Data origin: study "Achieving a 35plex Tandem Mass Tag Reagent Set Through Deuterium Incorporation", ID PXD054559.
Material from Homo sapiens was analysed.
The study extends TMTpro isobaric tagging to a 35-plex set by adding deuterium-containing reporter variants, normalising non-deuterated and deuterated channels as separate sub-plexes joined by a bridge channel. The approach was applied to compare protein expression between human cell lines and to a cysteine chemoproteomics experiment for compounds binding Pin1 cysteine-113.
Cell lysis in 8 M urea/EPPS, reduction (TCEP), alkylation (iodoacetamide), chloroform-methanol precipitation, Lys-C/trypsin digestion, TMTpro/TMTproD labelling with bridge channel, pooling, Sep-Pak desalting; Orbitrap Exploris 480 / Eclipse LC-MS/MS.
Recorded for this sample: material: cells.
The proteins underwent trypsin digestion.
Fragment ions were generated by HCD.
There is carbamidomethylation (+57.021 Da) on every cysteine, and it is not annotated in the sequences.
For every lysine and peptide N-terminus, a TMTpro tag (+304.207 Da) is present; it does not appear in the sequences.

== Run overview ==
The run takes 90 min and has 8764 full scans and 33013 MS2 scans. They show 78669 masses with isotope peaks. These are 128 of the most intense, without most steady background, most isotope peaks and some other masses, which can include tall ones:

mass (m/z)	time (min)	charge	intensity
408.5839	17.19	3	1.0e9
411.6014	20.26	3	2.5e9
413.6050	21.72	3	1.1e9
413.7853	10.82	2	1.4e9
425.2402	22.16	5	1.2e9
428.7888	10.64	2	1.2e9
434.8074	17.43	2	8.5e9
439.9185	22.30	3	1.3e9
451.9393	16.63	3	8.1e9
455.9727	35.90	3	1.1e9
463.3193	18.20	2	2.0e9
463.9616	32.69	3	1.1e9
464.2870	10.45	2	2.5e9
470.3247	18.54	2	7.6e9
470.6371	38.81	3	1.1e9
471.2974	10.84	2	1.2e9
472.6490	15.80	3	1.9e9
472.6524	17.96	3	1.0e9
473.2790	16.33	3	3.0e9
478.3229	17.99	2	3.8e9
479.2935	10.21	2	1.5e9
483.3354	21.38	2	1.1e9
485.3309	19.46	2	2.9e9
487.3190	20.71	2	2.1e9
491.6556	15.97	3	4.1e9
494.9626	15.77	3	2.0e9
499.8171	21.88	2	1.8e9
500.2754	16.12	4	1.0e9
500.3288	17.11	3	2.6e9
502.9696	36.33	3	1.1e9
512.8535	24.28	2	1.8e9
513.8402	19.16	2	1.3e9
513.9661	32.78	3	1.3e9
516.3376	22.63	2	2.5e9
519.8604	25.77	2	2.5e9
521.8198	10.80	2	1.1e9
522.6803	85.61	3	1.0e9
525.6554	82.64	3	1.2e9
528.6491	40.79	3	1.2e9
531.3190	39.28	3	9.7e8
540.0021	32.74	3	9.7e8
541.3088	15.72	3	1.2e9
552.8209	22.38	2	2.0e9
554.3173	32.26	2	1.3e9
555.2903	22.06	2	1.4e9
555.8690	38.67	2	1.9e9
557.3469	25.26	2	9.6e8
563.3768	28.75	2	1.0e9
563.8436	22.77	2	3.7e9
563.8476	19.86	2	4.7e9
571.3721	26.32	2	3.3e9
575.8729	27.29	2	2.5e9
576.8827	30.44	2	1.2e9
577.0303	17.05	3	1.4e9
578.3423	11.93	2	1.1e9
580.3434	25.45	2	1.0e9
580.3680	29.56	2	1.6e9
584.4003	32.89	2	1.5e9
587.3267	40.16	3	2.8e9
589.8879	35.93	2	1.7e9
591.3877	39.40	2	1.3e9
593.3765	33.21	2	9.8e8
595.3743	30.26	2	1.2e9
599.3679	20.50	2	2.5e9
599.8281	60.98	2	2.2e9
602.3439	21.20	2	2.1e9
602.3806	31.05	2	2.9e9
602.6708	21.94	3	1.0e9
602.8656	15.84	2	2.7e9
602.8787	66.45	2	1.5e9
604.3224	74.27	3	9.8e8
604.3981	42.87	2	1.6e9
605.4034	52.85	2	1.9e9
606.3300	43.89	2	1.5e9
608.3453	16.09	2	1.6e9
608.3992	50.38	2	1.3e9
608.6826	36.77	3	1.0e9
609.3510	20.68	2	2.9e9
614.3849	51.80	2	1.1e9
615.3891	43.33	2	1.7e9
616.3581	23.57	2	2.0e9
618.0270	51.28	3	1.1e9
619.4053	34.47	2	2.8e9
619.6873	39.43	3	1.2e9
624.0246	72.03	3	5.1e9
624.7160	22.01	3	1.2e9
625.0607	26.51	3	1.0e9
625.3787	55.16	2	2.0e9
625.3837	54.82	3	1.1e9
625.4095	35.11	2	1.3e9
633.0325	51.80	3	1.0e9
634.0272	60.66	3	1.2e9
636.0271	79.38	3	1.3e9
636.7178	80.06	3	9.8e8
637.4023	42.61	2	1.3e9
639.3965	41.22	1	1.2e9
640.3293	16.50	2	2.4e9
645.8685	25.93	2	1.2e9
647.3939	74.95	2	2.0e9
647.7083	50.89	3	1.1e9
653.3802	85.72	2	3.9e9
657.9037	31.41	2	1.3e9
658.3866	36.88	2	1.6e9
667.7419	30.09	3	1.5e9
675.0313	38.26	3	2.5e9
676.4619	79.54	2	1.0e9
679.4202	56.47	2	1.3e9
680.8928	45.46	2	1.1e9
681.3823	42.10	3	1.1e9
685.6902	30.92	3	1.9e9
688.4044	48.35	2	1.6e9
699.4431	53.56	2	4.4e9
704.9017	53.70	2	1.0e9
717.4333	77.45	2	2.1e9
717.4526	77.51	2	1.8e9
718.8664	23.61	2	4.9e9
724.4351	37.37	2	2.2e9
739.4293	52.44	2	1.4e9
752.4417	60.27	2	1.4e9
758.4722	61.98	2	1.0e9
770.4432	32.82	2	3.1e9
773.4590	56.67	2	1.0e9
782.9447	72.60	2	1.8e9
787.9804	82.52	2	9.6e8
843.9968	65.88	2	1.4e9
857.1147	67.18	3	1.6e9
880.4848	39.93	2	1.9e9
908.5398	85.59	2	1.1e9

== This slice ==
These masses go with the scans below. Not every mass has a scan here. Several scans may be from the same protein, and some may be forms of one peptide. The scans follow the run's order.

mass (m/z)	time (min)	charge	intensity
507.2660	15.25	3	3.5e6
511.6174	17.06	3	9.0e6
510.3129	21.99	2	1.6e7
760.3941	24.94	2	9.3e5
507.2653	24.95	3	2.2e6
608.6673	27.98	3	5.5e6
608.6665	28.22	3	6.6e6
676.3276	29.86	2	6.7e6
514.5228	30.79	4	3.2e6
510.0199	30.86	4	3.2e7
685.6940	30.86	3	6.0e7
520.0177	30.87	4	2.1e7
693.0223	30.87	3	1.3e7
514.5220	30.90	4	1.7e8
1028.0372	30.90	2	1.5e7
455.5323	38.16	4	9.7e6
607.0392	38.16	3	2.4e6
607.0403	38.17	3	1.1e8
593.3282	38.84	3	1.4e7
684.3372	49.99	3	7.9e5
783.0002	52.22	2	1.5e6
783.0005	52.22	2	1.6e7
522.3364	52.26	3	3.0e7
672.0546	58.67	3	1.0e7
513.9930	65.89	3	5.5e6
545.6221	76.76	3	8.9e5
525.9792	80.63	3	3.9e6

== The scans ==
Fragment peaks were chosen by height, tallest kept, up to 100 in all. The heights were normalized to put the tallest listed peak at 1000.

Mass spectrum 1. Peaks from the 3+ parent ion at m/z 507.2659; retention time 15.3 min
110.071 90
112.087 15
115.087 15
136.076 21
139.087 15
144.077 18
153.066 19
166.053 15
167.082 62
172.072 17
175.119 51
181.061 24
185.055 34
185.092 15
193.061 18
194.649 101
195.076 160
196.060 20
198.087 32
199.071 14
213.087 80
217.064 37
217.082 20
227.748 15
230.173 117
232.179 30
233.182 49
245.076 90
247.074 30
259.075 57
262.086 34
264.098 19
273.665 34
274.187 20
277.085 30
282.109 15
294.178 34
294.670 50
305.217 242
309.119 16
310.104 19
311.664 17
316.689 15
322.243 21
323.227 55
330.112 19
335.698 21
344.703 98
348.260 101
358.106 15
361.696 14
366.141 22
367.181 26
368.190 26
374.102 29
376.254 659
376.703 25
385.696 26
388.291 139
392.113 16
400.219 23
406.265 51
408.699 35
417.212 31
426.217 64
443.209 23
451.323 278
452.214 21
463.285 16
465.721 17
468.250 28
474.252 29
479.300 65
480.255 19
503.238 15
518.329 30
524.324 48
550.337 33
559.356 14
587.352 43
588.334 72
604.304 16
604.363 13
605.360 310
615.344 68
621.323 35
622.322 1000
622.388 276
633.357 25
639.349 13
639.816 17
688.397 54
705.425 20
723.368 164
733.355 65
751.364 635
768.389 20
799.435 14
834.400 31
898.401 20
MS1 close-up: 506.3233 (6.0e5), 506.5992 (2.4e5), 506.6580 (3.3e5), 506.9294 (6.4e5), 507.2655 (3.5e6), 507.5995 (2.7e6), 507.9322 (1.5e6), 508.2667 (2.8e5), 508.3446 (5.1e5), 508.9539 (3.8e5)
Proposed sequence: AMDEM[+15.9949]NGK - 80% or something else - 20%
Marked peaks: 144.077 = internal NG-28 | 172.072 = internal NG | 217.082 = internal DE-28 | 245.076 = internal DE | 247.074 = internal MD | 259.075 = internal EM[+15.9949]-18 | 262.086 = internal M[+15.9949]N | 277.085 = internal EM[+15.9949] | 305.217 = tag ion | 348.260 = a1 | 374.102 = internal DEM[+15.9949]-18 | 376.254 = b1 | 376.703 = y4-17^2 | 392.113 = internal DEM[+15.9949] | 451.323 = y1 | 479.300 = a2 | 605.360 = y3-17 | 622.322 = b3 | 622.388 = y3 | 705.425 = y4-64 | 723.368 = a4 | 733.355 = b4-18 | 751.364 = b4 | 834.400 = b5-64 | 898.401 = b5

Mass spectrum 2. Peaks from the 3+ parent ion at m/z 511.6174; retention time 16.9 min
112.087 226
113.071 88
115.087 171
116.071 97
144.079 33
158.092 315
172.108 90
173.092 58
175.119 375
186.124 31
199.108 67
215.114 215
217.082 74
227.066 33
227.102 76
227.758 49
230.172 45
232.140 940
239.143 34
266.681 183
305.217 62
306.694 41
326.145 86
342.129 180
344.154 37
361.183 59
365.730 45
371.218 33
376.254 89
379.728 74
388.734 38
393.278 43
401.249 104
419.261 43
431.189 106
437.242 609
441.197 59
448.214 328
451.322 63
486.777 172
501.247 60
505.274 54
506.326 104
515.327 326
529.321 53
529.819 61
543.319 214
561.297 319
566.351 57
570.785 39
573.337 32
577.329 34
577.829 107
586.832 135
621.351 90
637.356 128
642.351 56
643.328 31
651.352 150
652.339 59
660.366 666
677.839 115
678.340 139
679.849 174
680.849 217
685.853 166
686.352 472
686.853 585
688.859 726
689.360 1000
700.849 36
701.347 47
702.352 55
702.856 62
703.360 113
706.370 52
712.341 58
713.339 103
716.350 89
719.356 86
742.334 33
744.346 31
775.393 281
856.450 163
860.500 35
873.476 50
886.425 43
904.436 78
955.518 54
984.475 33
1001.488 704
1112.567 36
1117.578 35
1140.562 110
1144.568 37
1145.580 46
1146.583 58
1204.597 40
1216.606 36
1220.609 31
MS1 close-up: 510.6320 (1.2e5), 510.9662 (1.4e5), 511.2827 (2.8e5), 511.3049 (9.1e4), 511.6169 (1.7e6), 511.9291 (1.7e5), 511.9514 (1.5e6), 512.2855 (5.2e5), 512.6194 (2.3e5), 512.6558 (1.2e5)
Proposed sequence: ARPEDVISEGR - 99%
Marked peaks: 112.087 = immonium R-17 | 158.092 = y1-17 | 175.119 = y1 | 199.108 = internal PE-28 | 215.114 = y2-17 | 217.082 = internal SE | 227.102 = internal PE | 232.140 = y2 | 266.681 = b2^2 | 306.694 = b3-17^2 | 342.129 = internal PED | 344.154 = y3-17 | 361.183 = y3 | 371.218 = b4-17^2 | 376.254 = b1 | 379.728 = b4^2 | 431.189 = y4-17 | 437.242 = b5^2 | 441.197 = internal PEDV | 448.214 = y4 | 486.777 = b6^2 | 501.247 = y9^2 | 515.327 = b2-17 | 543.319 = b7^2 | 561.297 = y5 | 570.785 = y10-17^2 | 577.829 = b8-18^2 | 586.832 = b8^2 | 642.351 = y6-18 | 651.352 = b9^2 | 660.366 = y6 | 775.393 = y7 | 856.450 = b5-17 | 873.476 = b5 | 886.425 = y8-18 | 904.436 = y8 | 955.518 = b6-17 | 1001.488 = y9 | 1140.562 = y10-17

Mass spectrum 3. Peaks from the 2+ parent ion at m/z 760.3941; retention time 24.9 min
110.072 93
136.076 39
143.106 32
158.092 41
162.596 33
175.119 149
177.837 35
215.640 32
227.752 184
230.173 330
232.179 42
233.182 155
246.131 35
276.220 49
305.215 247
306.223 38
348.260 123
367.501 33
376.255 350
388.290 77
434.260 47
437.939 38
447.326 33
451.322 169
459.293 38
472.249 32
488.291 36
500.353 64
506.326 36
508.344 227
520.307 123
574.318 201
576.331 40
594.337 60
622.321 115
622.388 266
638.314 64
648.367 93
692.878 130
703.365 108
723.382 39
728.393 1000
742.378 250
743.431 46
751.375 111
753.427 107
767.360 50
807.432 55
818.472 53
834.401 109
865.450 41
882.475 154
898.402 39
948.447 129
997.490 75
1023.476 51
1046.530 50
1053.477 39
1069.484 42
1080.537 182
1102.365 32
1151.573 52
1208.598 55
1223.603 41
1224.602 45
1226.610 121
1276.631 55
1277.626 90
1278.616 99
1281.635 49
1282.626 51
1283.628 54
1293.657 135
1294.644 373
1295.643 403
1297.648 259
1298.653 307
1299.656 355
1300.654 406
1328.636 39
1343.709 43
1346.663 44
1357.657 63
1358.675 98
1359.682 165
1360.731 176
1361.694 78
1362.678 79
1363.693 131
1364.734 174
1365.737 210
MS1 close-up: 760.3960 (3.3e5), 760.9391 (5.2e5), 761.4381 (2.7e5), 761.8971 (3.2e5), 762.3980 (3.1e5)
Proposed sequence: AM[+15.9949]DEMNGK - 99%
Marked peaks: 305.215 = tag ion | 348.260 = a1 | 376.255 = b1 | 451.322 = y1 | 459.293 = b2-64 | 508.344 = y2 | 574.318 = b3-64 | 622.388 = y3 | 638.314 = b3 | 703.365 = b4-64 | 728.393 = prec-64^2 | 753.427 = y4 | 767.360 = b4 | 834.401 = b5-64 | 865.450 = y5-17 | 882.475 = y5 | 898.402 = b5 | 948.447 = b6-64 | 997.490 = y6 | 1080.537 = y7-64

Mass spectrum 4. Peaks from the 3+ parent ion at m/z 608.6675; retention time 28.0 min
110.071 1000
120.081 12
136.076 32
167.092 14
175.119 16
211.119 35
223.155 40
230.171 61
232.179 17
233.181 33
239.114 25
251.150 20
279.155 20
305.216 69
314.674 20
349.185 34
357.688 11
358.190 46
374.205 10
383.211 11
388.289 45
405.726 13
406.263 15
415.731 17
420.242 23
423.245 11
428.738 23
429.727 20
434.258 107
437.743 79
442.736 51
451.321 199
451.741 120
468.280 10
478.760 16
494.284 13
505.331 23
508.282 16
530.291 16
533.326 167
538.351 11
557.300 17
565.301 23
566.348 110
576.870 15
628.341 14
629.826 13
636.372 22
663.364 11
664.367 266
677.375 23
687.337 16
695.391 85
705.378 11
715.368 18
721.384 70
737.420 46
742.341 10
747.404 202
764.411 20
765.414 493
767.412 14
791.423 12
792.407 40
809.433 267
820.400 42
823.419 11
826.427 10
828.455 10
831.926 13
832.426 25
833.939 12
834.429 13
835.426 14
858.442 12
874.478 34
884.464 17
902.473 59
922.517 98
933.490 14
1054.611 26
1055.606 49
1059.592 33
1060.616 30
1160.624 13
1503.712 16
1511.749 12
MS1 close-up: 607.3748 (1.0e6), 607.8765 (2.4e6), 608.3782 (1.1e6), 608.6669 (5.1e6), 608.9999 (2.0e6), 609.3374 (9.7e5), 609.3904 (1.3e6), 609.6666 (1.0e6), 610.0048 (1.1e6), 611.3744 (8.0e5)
Proposed sequence: EVMTHINEDK - 99%
Marked peaks: 110.071 = immonium H | 211.119 = internal TH-28 | 223.155 = internal HI-28 | 239.114 = internal TH | 251.150 = internal HI | 305.216 = tag ion | 406.263 = a1 | 434.258 = b1 | 442.736 = b5-18^2 | 451.321 = y1 | 451.741 = b5^2 | 505.331 = a2 | 508.282 = b6^2 | 530.291 = y6^2 | 533.326 = b2 | 565.301 = b7^2 | 566.348 = y2 | 629.826 = b8^2 | 636.372 = a3 | 664.367 = b3 | 677.375 = y3-18 | 687.337 = b9^2 | 695.391 = y3 | 737.420 = a4 | 747.404 = b4-18 | 765.414 = b4 | 791.423 = y4-18 | 792.407 = y4-17 | 809.433 = y4 | 874.478 = a5 | 884.464 = b5-18 | 902.473 = b5 | 922.517 = y5 | 1160.624 = y7

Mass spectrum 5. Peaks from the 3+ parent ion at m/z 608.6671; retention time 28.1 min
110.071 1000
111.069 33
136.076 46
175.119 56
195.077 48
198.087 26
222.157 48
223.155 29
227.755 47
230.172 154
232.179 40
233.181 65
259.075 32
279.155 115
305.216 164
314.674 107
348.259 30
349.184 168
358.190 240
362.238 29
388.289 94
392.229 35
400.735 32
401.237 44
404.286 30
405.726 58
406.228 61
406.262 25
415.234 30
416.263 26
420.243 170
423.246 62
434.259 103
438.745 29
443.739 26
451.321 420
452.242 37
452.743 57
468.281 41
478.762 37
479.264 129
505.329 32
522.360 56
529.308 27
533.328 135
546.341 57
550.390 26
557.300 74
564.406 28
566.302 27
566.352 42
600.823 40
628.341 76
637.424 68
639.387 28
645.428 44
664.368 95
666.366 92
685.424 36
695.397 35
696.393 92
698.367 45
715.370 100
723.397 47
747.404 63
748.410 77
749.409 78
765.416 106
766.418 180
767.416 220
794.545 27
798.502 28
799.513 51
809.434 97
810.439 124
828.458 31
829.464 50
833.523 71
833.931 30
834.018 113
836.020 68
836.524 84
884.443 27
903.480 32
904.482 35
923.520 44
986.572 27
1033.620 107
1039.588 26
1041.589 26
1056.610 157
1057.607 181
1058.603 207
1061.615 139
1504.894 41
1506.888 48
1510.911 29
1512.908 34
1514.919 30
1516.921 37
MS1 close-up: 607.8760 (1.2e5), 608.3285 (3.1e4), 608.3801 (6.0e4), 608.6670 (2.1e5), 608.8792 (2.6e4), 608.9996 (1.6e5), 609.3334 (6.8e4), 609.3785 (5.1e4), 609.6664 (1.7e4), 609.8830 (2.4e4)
Same precursor as scan 4 and at about the same time. Recurring here: scan 4's b1, b2, b3, b4, y1, y2, y3 and y4.
Proposed sequence: EVMTHINEDK - 99%
Marked peaks: 110.071 = immonium H | 305.216 = tag ion | 406.262 = a1 | 434.259 = b1 | 451.321 = y1 | 505.329 = a2 | 533.328 = b2 | 566.352 = y2 | 664.368 = b3 | 695.397 = y3 | 747.404 = b4-18 | 765.416 = b4 | 809.434 = y4

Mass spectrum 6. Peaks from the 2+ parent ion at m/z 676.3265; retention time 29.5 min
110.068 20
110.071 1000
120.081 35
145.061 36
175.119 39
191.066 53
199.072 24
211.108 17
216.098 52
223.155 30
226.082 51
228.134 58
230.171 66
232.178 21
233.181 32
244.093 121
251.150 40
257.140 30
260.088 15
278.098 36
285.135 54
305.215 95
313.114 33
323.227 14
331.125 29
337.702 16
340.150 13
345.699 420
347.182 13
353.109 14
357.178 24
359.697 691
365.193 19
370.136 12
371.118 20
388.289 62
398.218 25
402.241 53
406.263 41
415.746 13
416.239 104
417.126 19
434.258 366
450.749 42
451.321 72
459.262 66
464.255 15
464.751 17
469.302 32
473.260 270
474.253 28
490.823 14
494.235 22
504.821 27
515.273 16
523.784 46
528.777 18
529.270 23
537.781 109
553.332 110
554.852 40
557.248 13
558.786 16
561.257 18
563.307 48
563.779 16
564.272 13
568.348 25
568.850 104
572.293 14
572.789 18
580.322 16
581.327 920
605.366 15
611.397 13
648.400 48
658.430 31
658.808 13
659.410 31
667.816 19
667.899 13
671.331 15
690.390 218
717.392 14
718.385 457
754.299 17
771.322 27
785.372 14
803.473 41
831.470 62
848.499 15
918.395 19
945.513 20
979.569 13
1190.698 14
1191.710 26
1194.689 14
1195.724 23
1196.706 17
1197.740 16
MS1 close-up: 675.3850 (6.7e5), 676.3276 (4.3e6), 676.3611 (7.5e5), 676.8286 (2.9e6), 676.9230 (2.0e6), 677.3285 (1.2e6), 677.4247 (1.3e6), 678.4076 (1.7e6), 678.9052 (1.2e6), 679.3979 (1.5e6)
Proposed sequence: EFHLNESGD - 98%
Marked peaks: 110.071 = immonium H | 120.081 = immonium F | 145.061 = internal SG | 191.066 = y2 | 216.098 = internal NE-28 | 223.155 = internal HL-28 | 226.082 = internal NE-18 | 228.134 = internal LN | 244.093 = internal NE | 251.150 = internal HL | 257.140 = internal FH-28 | 260.088 = y3-18 | 278.098 = y3 | 285.135 = internal FH | 305.215 = tag ion | 313.114 = internal NES-18 | 331.125 = internal NES | 357.178 = internal LNE | 365.193 = internal HLN | 398.218 = internal FHL | 406.263 = a1 | 416.239 = b4^2 | 434.258 = b1 | 464.255 = b5-18^2 | 464.751 = b5-17^2 | 473.260 = b5^2 | 494.235 = internal HLNE | 528.777 = b6-18^2 | 529.270 = b6-17^2 | 537.781 = b6^2 | 553.332 = a2 | 572.293 = b7-18^2 | 572.789 = b7-17^2 | 581.327 = b2 | 667.816 = prec-17^2 | 690.390 = a3 | 718.385 = b3 | 754.299 = y7-17 | 771.322 = y7 | 803.473 = a4 | 831.470 = b4 | 918.395 = y8 | 945.513 = b5

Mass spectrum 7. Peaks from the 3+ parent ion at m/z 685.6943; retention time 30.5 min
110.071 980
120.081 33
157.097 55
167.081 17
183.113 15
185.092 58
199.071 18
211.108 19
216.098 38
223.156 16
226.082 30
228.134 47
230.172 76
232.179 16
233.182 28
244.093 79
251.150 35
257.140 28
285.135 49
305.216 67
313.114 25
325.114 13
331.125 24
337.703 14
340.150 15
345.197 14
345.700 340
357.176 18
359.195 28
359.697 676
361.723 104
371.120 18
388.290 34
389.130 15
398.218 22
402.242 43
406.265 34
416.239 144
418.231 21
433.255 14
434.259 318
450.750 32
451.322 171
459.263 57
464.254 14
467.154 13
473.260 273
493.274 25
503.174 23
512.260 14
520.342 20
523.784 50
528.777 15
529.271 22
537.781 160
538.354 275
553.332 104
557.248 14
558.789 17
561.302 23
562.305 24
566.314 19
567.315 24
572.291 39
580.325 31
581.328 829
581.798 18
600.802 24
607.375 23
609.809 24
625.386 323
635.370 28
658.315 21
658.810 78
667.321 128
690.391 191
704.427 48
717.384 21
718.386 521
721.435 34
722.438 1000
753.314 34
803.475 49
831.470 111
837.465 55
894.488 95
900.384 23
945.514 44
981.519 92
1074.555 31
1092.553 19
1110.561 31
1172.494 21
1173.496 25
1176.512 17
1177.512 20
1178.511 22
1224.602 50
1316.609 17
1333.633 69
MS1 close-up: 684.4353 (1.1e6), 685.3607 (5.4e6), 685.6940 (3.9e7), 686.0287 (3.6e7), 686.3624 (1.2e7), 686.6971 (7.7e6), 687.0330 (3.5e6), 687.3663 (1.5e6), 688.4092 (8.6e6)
Against scan 6, the neutral mass is about 703.42 Da heavier. Shared peaks include that scan's b1, b2, b3, b4, b4^2, b5, b5^2 and b6^2. Shifted by that mass: that scan's y2 to 894.488 (y6 here), y3 to 981.519 (y7 here).
Proposed sequence: EFHLNESGDPSSK - 99%
Marked peaks: 110.071 = immonium H | 120.081 = immonium F | 157.097 = internal PS-28 | 167.081 = internal PS-18 | 185.092 = internal PS | 216.098 = internal NE-28 | 223.156 = internal HL-28 | 226.082 = internal NE-18 | 228.134 = internal LN | 244.093 = internal NE | 251.150 = internal HL | 257.140 = internal FH-28 | 285.135 = internal FH | 305.216 = tag ion | 313.114 = internal NES-18 | 331.125 = internal NES | 357.176 = internal LNE | 359.697 = b3^2 | 361.723 = y4^2 | 389.130 = internal ESGD | 398.218 = internal FHL | 406.265 = a1 | 416.239 = b4^2 | 434.259 = b1 | 451.322 = y1 | 464.254 = b5-18^2 | 473.260 = b5^2 | 512.260 = internal FHLN | 520.342 = y2-18 | 528.777 = b6-18^2 | 529.271 = b6-17^2 | 537.781 = b6^2 | 538.354 = y2 | 553.332 = a2 | 572.291 = b7-18^2 | 581.328 = b2 | 600.802 = b8-18^2 | 607.375 = y3-18 | 609.809 = b8^2 | 625.386 = y3 | 658.315 = b9-18^2 | 658.810 = b9-17^2 | 667.321 = b9^2 | 690.391 = a3 | 704.427 = y4-18 | 718.386 = b3 | 722.438 = y4 | 803.475 = a4 | 831.470 = b4 | 837.465 = y5 | 894.488 = y6 | 945.514 = b5 | 981.519 = y7 | 1074.555 = b6 | 1092.553 = y8-18 | 1110.561 = y8 | 1224.602 = y9 | 1316.609 = b9-17 | 1333.633 = b9

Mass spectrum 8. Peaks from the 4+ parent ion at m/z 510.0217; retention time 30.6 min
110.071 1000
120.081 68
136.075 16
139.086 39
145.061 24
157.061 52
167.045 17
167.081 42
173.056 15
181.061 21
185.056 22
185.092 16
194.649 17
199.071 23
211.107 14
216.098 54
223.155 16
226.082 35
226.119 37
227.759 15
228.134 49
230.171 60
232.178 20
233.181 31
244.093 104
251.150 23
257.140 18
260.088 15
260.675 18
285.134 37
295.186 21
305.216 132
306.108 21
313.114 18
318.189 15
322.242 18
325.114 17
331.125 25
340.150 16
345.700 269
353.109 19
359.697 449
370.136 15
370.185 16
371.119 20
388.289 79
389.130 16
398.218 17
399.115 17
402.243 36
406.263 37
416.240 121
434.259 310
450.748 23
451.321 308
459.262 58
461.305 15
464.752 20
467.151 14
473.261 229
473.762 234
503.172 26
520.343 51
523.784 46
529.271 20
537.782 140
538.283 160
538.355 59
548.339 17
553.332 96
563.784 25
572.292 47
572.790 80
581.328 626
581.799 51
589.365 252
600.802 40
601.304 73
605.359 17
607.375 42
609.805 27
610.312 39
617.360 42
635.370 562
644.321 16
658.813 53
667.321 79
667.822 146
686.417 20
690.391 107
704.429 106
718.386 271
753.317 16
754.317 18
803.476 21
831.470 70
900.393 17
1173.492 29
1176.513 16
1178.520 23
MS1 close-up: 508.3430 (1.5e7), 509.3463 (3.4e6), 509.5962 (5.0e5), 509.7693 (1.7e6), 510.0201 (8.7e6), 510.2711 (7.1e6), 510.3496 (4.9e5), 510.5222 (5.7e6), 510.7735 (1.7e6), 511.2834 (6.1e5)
Compared with scan 7, the neutral mass is about 18.00 Da lighter. Recurring here: scan 7's b4, b4^2, b5^2, b6^2, b8^2, b9^2, y1 and y2. Moved by the same mass: that scan's y3 to 607.375, y4 to 704.429.
Proposed sequence: EFHLNESGDPS[-18.0106]SK - 50% or EFHLNESGDPSS[-18.0106]K - 35%
Too few site-determining ions to place the modification firmly.
Marked peaks, taking the likeliest candidate: 110.071 = immonium H | 120.081 = immonium F | 139.086 = internal PS[-18.0106]-28 | 145.061 = internal SG | 157.061 = internal S[-18.0106]S | 167.081 = internal PS[-18.0106] | 173.056 = internal GD | 216.098 = internal NE-28 | 223.155 = internal HL-28 | 226.082 = internal NE-18 | 228.134 = internal LN | 244.093 = internal NE | 251.150 = internal HL | 257.140 = internal FH-28 | 260.088 = internal SGD | 260.675 = y2-18^2 | 285.134 = internal FH | 295.186 = y3-18^2 | 305.216 = tag ion | 313.114 = internal NES-18 | 331.125 = internal NES | 359.697 = b3^2 | 389.130 = internal ESGD | 398.218 = internal FHL | 406.263 = a1 | 416.240 = b4^2 | 434.259 = b1 | 451.321 = y1 | 464.752 = b5-17^2 | 473.261 = b5^2 | 473.762 = b5^2 isotope | 520.343 = y2-18 | 529.271 = b6-17^2 | 537.782 = b6^2 | 538.283 = b6^2 isotope | 538.355 = y2 | 553.332 = a2 | 572.292 = b7-18^2 | 572.790 = b7-17^2 | 581.328 = b2 | 589.365 = y3-18 | 600.802 = b8-18^2 | 607.375 = y3 | 609.805 = b8^2 | 610.312 = b8^2 isotope | 658.813 = b9-17^2 | 667.321 = b9^2 | 686.417 = y4-18 | 690.391 = a3 | 704.429 = y4 | 718.386 = b3 | 803.476 = a4 | 831.470 = b4

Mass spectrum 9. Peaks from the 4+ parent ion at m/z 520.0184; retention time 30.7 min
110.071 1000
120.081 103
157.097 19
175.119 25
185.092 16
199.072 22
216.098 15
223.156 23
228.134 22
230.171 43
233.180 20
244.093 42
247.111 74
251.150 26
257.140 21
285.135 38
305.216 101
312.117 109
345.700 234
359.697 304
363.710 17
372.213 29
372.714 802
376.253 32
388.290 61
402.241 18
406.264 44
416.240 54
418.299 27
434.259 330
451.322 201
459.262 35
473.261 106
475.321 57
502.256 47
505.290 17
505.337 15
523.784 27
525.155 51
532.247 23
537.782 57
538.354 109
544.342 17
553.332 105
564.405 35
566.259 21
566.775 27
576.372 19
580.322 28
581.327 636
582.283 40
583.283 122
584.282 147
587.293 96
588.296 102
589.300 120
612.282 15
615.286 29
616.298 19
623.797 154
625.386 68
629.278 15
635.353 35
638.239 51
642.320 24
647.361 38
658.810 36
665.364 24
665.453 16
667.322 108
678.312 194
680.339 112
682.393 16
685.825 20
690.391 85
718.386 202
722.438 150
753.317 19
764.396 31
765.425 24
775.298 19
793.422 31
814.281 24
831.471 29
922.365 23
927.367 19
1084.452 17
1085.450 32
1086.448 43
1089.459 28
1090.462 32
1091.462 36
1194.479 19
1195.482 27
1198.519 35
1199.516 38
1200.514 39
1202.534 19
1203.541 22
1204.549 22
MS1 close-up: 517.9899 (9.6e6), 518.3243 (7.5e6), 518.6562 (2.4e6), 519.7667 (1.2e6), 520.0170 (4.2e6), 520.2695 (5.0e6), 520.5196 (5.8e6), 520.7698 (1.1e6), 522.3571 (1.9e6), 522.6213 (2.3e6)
Against scan 7, the neutral mass is about 21.98 Da heavier. Shared peaks include scan 7's b4, b4^2, b5^2, b6^2, y1, y2, y3 and y4. Moved by the same mass, divided by the ion's charge: that scan's b9^2 to 678.312.
Proposed sequence: EFHLNESGDPSSK, carrying a sodium ion in place of a proton (+21.982 Da) at an undetermined site - 90%
Marked peaks: 110.071 = immonium H | 120.081 = immonium F | 157.097 = internal PS-28 | 185.092 = internal PS | 216.098 = internal NE-28 | 223.156 = internal HL-28 | 228.134 = internal LN | 244.093 = internal NE | 251.150 = internal HL | 257.140 = internal FH-28 | 285.135 = internal FH | 305.216 = tag ion | 359.697 = b3^2 | 406.264 = a1 | 416.240 = b4^2 | 434.259 = b1 | 451.322 = y1 | 473.261 = b5^2 | 502.256 = y7^2 | 537.782 = b6^2 | 538.354 = y2 | 553.332 = a2 | 566.775 = y8^2 | 581.327 = b2 | 615.286 = y9-17^2 | 623.797 = y9^2 | 625.386 = y3 | 678.312 = b9^2 | 680.339 = y10^2 | 690.391 = a3 | 718.386 = b3 | 722.438 = y4 | 831.471 = b4

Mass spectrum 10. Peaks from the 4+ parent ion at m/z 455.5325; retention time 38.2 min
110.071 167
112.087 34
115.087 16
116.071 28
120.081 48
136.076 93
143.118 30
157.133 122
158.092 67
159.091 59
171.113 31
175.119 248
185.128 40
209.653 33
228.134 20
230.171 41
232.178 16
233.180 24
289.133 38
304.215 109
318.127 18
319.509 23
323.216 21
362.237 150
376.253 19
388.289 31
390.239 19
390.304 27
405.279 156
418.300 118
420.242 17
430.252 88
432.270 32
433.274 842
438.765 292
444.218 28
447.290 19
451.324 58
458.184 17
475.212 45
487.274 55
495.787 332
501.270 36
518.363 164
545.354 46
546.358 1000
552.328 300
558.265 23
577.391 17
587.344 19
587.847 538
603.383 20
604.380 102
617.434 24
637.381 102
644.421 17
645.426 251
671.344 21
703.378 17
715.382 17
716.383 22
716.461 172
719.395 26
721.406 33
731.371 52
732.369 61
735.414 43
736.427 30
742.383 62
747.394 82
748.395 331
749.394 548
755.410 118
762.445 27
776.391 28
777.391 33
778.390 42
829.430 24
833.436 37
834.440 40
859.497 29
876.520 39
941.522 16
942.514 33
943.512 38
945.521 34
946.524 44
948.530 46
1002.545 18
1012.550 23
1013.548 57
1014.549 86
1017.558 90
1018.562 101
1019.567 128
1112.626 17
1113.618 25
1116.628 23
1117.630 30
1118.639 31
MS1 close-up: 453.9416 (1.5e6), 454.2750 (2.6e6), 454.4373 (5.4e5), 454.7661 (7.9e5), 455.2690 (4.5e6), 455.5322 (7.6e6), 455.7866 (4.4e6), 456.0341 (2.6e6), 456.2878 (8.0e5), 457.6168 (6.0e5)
Proposed sequence: GALVAINPGDRK - 99%
Marked peaks: 112.087 = immonium R-17 | 143.118 = internal VA-28 | 157.133 = internal AL-28 | 171.113 = internal VA | 185.128 = internal AL | 228.134 = internal IN | 304.215 = y2^2 | 362.237 = b1 | 390.239 = y4^2 | 405.279 = a2 | 430.252 = y5-17^2 | 433.274 = b2 | 438.765 = y5^2 | 451.324 = y1 | 487.274 = y6-17^2 | 495.787 = y6^2 | 518.363 = a3 | 546.358 = b3 | 552.328 = y7^2 | 587.847 = y8^2 | 617.434 = a4 | 637.381 = y9^2 | 645.426 = b4 | 716.461 = b5 | 762.445 = y4-17 | 859.497 = y5-17 | 876.520 = y5

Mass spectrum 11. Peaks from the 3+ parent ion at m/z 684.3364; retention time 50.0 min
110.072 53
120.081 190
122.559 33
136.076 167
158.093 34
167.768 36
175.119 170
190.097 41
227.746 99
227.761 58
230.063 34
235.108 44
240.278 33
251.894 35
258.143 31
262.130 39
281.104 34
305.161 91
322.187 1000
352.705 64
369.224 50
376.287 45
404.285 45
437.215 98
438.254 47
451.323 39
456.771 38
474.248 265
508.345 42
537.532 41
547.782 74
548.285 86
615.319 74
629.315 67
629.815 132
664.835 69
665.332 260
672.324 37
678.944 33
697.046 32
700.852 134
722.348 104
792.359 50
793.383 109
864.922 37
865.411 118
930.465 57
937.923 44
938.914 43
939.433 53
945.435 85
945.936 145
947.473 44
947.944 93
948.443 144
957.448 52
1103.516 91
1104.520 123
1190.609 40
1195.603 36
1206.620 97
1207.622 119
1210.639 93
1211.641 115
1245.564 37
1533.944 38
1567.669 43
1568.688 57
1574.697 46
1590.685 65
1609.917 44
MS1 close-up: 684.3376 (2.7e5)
Proposed sequence: RNEQDFYAAVDDFR as its M+1 isotope - 99%
Marked peaks: 120.081 = immonium F | 136.076 = immonium Y | 158.093 = y1-17 | 175.119 = y1 | 235.108 = internal YA | 305.161 = y2-17 | 322.187 = y2 | 352.705 = b3^2 | 437.215 = y3 | 474.248 = b5^2 | 547.782 = b6^2 | 548.285 = b6^2 isotope | 629.315 = b7^2 | 629.815 = b7^2 isotope | 664.835 = b8^2 | 665.332 = b8^2 isotope | 722.348 = y6 | 793.383 = y7 | 864.922 = b12^2 | 930.465 = b5-17 | 939.433 = y8-17 | 1103.516 = y9 | 1104.520 = y9 isotope

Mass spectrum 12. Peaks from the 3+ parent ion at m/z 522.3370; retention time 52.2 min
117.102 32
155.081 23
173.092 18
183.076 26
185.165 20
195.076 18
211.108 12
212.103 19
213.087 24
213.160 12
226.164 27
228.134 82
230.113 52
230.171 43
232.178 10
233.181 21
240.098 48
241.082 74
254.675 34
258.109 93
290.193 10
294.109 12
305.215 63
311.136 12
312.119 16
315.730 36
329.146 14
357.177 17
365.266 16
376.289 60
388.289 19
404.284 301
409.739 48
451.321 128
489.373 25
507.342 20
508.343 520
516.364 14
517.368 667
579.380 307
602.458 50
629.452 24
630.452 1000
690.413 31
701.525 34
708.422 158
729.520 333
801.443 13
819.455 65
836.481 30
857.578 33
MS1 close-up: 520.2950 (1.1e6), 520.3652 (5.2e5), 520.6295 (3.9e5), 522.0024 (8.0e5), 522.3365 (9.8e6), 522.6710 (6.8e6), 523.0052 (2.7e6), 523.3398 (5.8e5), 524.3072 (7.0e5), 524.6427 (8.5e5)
Proposed sequence: VILVQEAGK - 99%
Marked peaks: 185.165 = internal LV-28 | 213.160 = internal LV | 226.164 = y1^2 | 228.134 = internal VQ | 230.113 = internal QE-28 | 240.098 = internal QE-18 | 254.675 = y2^2 | 258.109 = internal QE | 290.193 = y3^2 | 305.215 = tag ion | 311.136 = internal QEA-18 | 329.146 = internal QEA | 357.177 = internal VQE | 376.289 = a1 | 404.284 = b1 | 409.739 = y5-18^2 | 451.321 = y1 | 489.373 = a2 | 508.343 = y2 | 517.368 = b2 | 579.380 = y3 | 602.458 = a3 | 630.452 = b3 | 690.413 = y4-18 | 701.525 = a4 | 708.422 = y4 | 729.520 = b4 | 819.455 = y5-17 | 836.481 = y5 | 857.578 = b5

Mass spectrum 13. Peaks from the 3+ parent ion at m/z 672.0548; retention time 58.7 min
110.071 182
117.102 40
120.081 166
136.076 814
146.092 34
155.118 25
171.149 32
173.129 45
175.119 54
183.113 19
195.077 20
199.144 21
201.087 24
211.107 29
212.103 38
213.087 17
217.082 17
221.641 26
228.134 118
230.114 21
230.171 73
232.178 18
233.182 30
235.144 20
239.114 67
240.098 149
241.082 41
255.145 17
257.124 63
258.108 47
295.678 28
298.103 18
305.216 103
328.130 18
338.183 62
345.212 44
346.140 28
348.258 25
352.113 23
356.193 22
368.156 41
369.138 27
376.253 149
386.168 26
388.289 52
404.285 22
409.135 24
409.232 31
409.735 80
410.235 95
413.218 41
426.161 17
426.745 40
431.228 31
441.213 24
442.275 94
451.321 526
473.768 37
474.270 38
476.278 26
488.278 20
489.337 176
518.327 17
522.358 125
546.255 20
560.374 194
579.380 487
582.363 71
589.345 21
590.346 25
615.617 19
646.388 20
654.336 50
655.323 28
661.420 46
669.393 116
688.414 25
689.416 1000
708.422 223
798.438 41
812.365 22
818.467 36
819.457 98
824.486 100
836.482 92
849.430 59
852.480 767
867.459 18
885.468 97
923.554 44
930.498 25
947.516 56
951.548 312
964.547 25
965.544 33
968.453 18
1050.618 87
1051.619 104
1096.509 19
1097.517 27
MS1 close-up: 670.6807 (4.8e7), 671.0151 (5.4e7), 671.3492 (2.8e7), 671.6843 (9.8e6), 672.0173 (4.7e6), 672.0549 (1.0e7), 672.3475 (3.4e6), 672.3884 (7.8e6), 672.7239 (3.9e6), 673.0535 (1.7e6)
Proposed sequence: ALAEYVVQQEGAK - 99%
Marked peaks: 136.076 = immonium Y | 171.149 = internal VV-28 | 199.144 = internal VV | 201.087 = internal AE | 228.134 = internal VQ | 230.114 = internal QE-28 | 240.098 = internal QE-18 | 257.124 = internal QQ | 258.108 = internal QE | 305.216 = tag ion | 348.258 = a1 | 356.193 = internal VQQ | 368.156 = internal QQE-18 | 376.253 = b1 | 386.168 = internal QQE | 409.735 = y5-18^2 | 410.235 = y5-17^2 | 451.321 = y1 | 473.768 = y6-18^2 | 474.270 = y6-18^2 isotope | 489.337 = b2 | 522.358 = y2 | 560.374 = b3 | 579.380 = y3 | 661.420 = a4 | 689.416 = b4 | 708.422 = y4 | 818.467 = y5-18 | 819.457 = y5-17 | 824.486 = a5 | 836.482 = y5 | 852.480 = b5 | 923.554 = a6 | 947.516 = y6-17 | 951.548 = b6 | 964.547 = y6 | 1050.618 = b7 | 1051.619 = b7 isotope

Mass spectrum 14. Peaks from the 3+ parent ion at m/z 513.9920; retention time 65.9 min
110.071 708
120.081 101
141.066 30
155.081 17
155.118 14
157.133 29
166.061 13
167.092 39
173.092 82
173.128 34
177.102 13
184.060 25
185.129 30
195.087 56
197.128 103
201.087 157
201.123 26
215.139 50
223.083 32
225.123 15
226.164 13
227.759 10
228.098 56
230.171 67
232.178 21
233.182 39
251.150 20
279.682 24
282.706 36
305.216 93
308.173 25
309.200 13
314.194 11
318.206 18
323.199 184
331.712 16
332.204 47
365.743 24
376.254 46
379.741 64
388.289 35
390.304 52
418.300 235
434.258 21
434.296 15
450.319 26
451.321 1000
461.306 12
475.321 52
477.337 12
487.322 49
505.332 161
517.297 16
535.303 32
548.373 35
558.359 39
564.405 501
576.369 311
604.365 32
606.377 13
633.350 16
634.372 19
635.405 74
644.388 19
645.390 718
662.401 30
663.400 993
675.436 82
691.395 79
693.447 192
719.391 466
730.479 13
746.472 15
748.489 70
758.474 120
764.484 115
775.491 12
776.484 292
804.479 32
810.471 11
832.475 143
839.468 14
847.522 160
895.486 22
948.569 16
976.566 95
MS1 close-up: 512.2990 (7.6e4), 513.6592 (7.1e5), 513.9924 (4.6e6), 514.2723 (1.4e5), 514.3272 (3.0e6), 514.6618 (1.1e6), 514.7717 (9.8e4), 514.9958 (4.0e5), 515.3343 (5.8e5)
Proposed sequence: ISASLAELK - 99%
Marked peaks: 157.133 = internal LA-28 | 173.092 = internal AE-28 | 173.128 = internal SL-28 | 185.129 = internal LA | 201.087 = internal AE | 201.123 = internal SL | 226.164 = y1^2 | 282.706 = y2^2 | 305.216 = tag ion | 390.304 = a1 | 418.300 = b1 | 434.296 = y1-17 | 451.321 = y1 | 477.337 = a2 | 487.322 = b2-18 | 505.332 = b2 | 548.373 = a3 | 558.359 = b3-18 | 564.405 = y2 | 576.369 = b3 | 635.405 = a4 | 645.390 = b4-18 | 663.400 = b4 | 675.436 = y3-18 | 693.447 = y3 | 746.472 = y4-18 | 748.489 = a5 | 758.474 = b5-18 | 764.484 = y4 | 776.484 = b5 | 847.522 = b6 | 948.569 = a7 | 976.566 = b7

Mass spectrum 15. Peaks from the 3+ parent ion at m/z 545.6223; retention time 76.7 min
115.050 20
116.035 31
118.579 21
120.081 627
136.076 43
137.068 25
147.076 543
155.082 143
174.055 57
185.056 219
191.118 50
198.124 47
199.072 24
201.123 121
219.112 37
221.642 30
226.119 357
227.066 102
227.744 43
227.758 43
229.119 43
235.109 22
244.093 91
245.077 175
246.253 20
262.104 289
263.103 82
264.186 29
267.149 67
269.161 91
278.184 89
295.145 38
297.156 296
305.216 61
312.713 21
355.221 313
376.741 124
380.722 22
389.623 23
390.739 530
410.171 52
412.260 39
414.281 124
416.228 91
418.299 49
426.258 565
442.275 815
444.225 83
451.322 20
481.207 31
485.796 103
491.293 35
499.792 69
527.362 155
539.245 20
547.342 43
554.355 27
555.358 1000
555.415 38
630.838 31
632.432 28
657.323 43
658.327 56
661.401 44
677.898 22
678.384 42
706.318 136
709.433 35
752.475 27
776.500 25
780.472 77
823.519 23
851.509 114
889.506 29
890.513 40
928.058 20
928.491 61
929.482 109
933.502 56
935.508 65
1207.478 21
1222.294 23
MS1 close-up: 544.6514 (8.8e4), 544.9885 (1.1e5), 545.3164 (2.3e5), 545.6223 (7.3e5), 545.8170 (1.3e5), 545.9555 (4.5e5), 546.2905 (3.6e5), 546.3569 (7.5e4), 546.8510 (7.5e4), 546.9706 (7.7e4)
Proposed sequence: HIPGAAFFDIDQ - 99%
Marked peaks: 120.081 = immonium F | 147.076 = y1 | 155.082 = internal PG | 191.118 = internal AF-28 | 201.123 = internal DI-28 | 219.112 = internal AF | 221.642 = b1^2 | 226.119 = internal PGA | 229.119 = internal DI | 235.109 = internal FD-28 | 244.093 = y2-18 | 245.077 = y2-17 | 262.104 = y2 | 263.103 = internal FD | 267.149 = internal FF-28 | 278.184 = b2^2 | 295.145 = internal FF | 297.156 = internal PGAA | 305.216 = tag ion | 355.221 = b4^2 | 390.739 = b5^2 | 410.171 = internal FFD | 414.281 = a1 | 426.258 = b6^2 | 442.275 = b1 | 444.225 = internal PGAAF | 481.207 = internal AFFD | 499.792 = b7^2 | 527.362 = a2 | 555.358 = b2 | 630.838 = b9^2 | 678.384 = b10-18^2 | 709.433 = b4 | 752.475 = a5 | 780.472 = b5 | 823.519 = a6 | 851.509 = b6

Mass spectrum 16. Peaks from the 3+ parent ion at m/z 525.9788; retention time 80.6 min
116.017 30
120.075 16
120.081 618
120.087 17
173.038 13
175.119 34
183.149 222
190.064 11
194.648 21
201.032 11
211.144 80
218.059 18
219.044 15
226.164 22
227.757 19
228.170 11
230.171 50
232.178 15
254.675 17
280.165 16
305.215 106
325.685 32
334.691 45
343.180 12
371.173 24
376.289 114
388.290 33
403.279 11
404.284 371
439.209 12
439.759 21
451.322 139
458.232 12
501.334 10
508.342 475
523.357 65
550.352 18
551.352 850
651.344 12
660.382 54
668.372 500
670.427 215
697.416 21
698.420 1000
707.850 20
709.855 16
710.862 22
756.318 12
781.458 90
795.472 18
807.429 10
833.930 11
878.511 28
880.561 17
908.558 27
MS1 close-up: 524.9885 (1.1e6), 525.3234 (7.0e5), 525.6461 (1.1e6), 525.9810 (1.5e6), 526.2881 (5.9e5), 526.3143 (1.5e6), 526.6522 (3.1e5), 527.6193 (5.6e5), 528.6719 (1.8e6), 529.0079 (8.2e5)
Proposed sequence: VFFPLCGK - 99%
Marked peaks: 120.081 = immonium F | 183.149 = internal PL-28 | 190.064 = internal CG-28 | 211.144 = internal PL | 218.059 = internal CG | 226.164 = y1^2 | 254.675 = y2^2 | 305.215 = tag ion | 334.691 = y3^2 | 371.173 = internal PLC | 376.289 = a1 | 404.284 = b1 | 439.759 = y5^2 | 451.322 = y1 | 508.342 = y2 | 523.357 = a2 | 551.352 = b2 | 651.344 = y3-17 | 668.372 = y3 | 670.427 = a3 | 698.420 = b3 | 781.458 = y4 | 795.472 = b4 | 878.511 = y5 | 880.561 = a5 | 908.558 = b5

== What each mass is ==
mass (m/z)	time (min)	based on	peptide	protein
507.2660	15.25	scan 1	AMDEM[+15.9949]NGK (uncertain)	HNRNPR, if the peptide is right
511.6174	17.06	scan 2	ARPEDVISEGR	MPST
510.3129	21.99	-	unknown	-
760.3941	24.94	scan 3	AM[+15.9949]DEMNGK	HNRNPR
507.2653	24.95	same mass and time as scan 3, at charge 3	AM[+15.9949]DEMNGK	HNRNPR
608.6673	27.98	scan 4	EVMTHINEDK	ECT2
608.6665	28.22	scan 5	EVMTHINEDK	ECT2
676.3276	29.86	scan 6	EFHLNESGD	SET (or a close relative)
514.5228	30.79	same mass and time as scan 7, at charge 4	EFHLNESGDPSSK	SET (or a close relative)
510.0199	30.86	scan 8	EFHLNESGDPS[-18.0106]SK (site uncertain)	SET (or a close relative)
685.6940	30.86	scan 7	EFHLNESGDPSSK	SET (or a close relative)
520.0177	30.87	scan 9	EFHLNESGDPSSK plus a sodium ion in place of a proton (+21.982 Da), site not determined	SET (or a close relative)
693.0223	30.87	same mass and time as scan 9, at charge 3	EFHLNESGDPSSK and a sodium ion in place of a proton (+21.982 Da), position not fixed by the fragments	SET (or a close relative)
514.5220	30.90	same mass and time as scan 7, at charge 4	EFHLNESGDPSSK	SET (or a close relative)
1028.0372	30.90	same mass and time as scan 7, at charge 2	EFHLNESGDPSSK	SET (or a close relative)
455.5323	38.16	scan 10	GALVAINPGDRK	TPMT
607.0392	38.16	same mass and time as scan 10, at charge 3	GALVAINPGDRK	TPMT
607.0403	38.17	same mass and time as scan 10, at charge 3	GALVAINPGDRK	TPMT
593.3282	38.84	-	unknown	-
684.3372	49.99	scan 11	RNEQDFYAAVDDFR as its M+1 isotope	ECT2
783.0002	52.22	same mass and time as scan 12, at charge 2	VILVQEAGK	ECT2
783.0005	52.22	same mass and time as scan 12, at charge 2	VILVQEAGK	ECT2
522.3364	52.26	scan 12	VILVQEAGK	ECT2
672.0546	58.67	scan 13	ALAEYVVQQEGAK	FAR1
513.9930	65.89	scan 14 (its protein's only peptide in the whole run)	ISASLAELK	MGAT5 (rests on one peptide)
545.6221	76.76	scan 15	HIPGAAFFDIDQ	MPST
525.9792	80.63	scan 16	VFFPLCGK	TPMT

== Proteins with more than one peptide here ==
- Scans 2 and 15: 2 peptides of 3-mercaptopyruvate sulfurtransferase (MPST, P25325). These scans cover residues 53-64 and 283-293 of its 297 residues.
- Scans 4, 5, 11 and 12: 3 peptides of Protein ECT2 (ECT2, Q9H8V3). These scans cover residues 53-61, 250-263 and 633-642 of its 914 residues.
- Scans 6, 7, 8 and 9: 2 peptides of Protein SET (SET, Q01105). These scans cover residues 155-167 of its 290 residues. Each could also come from a close relative.
- Scans 10 and 16: 2 peptides of Thiopurine S-methyltransferase (TPMT, P51580). These scans cover residues 65-72 and 153-164 of its 245 residues.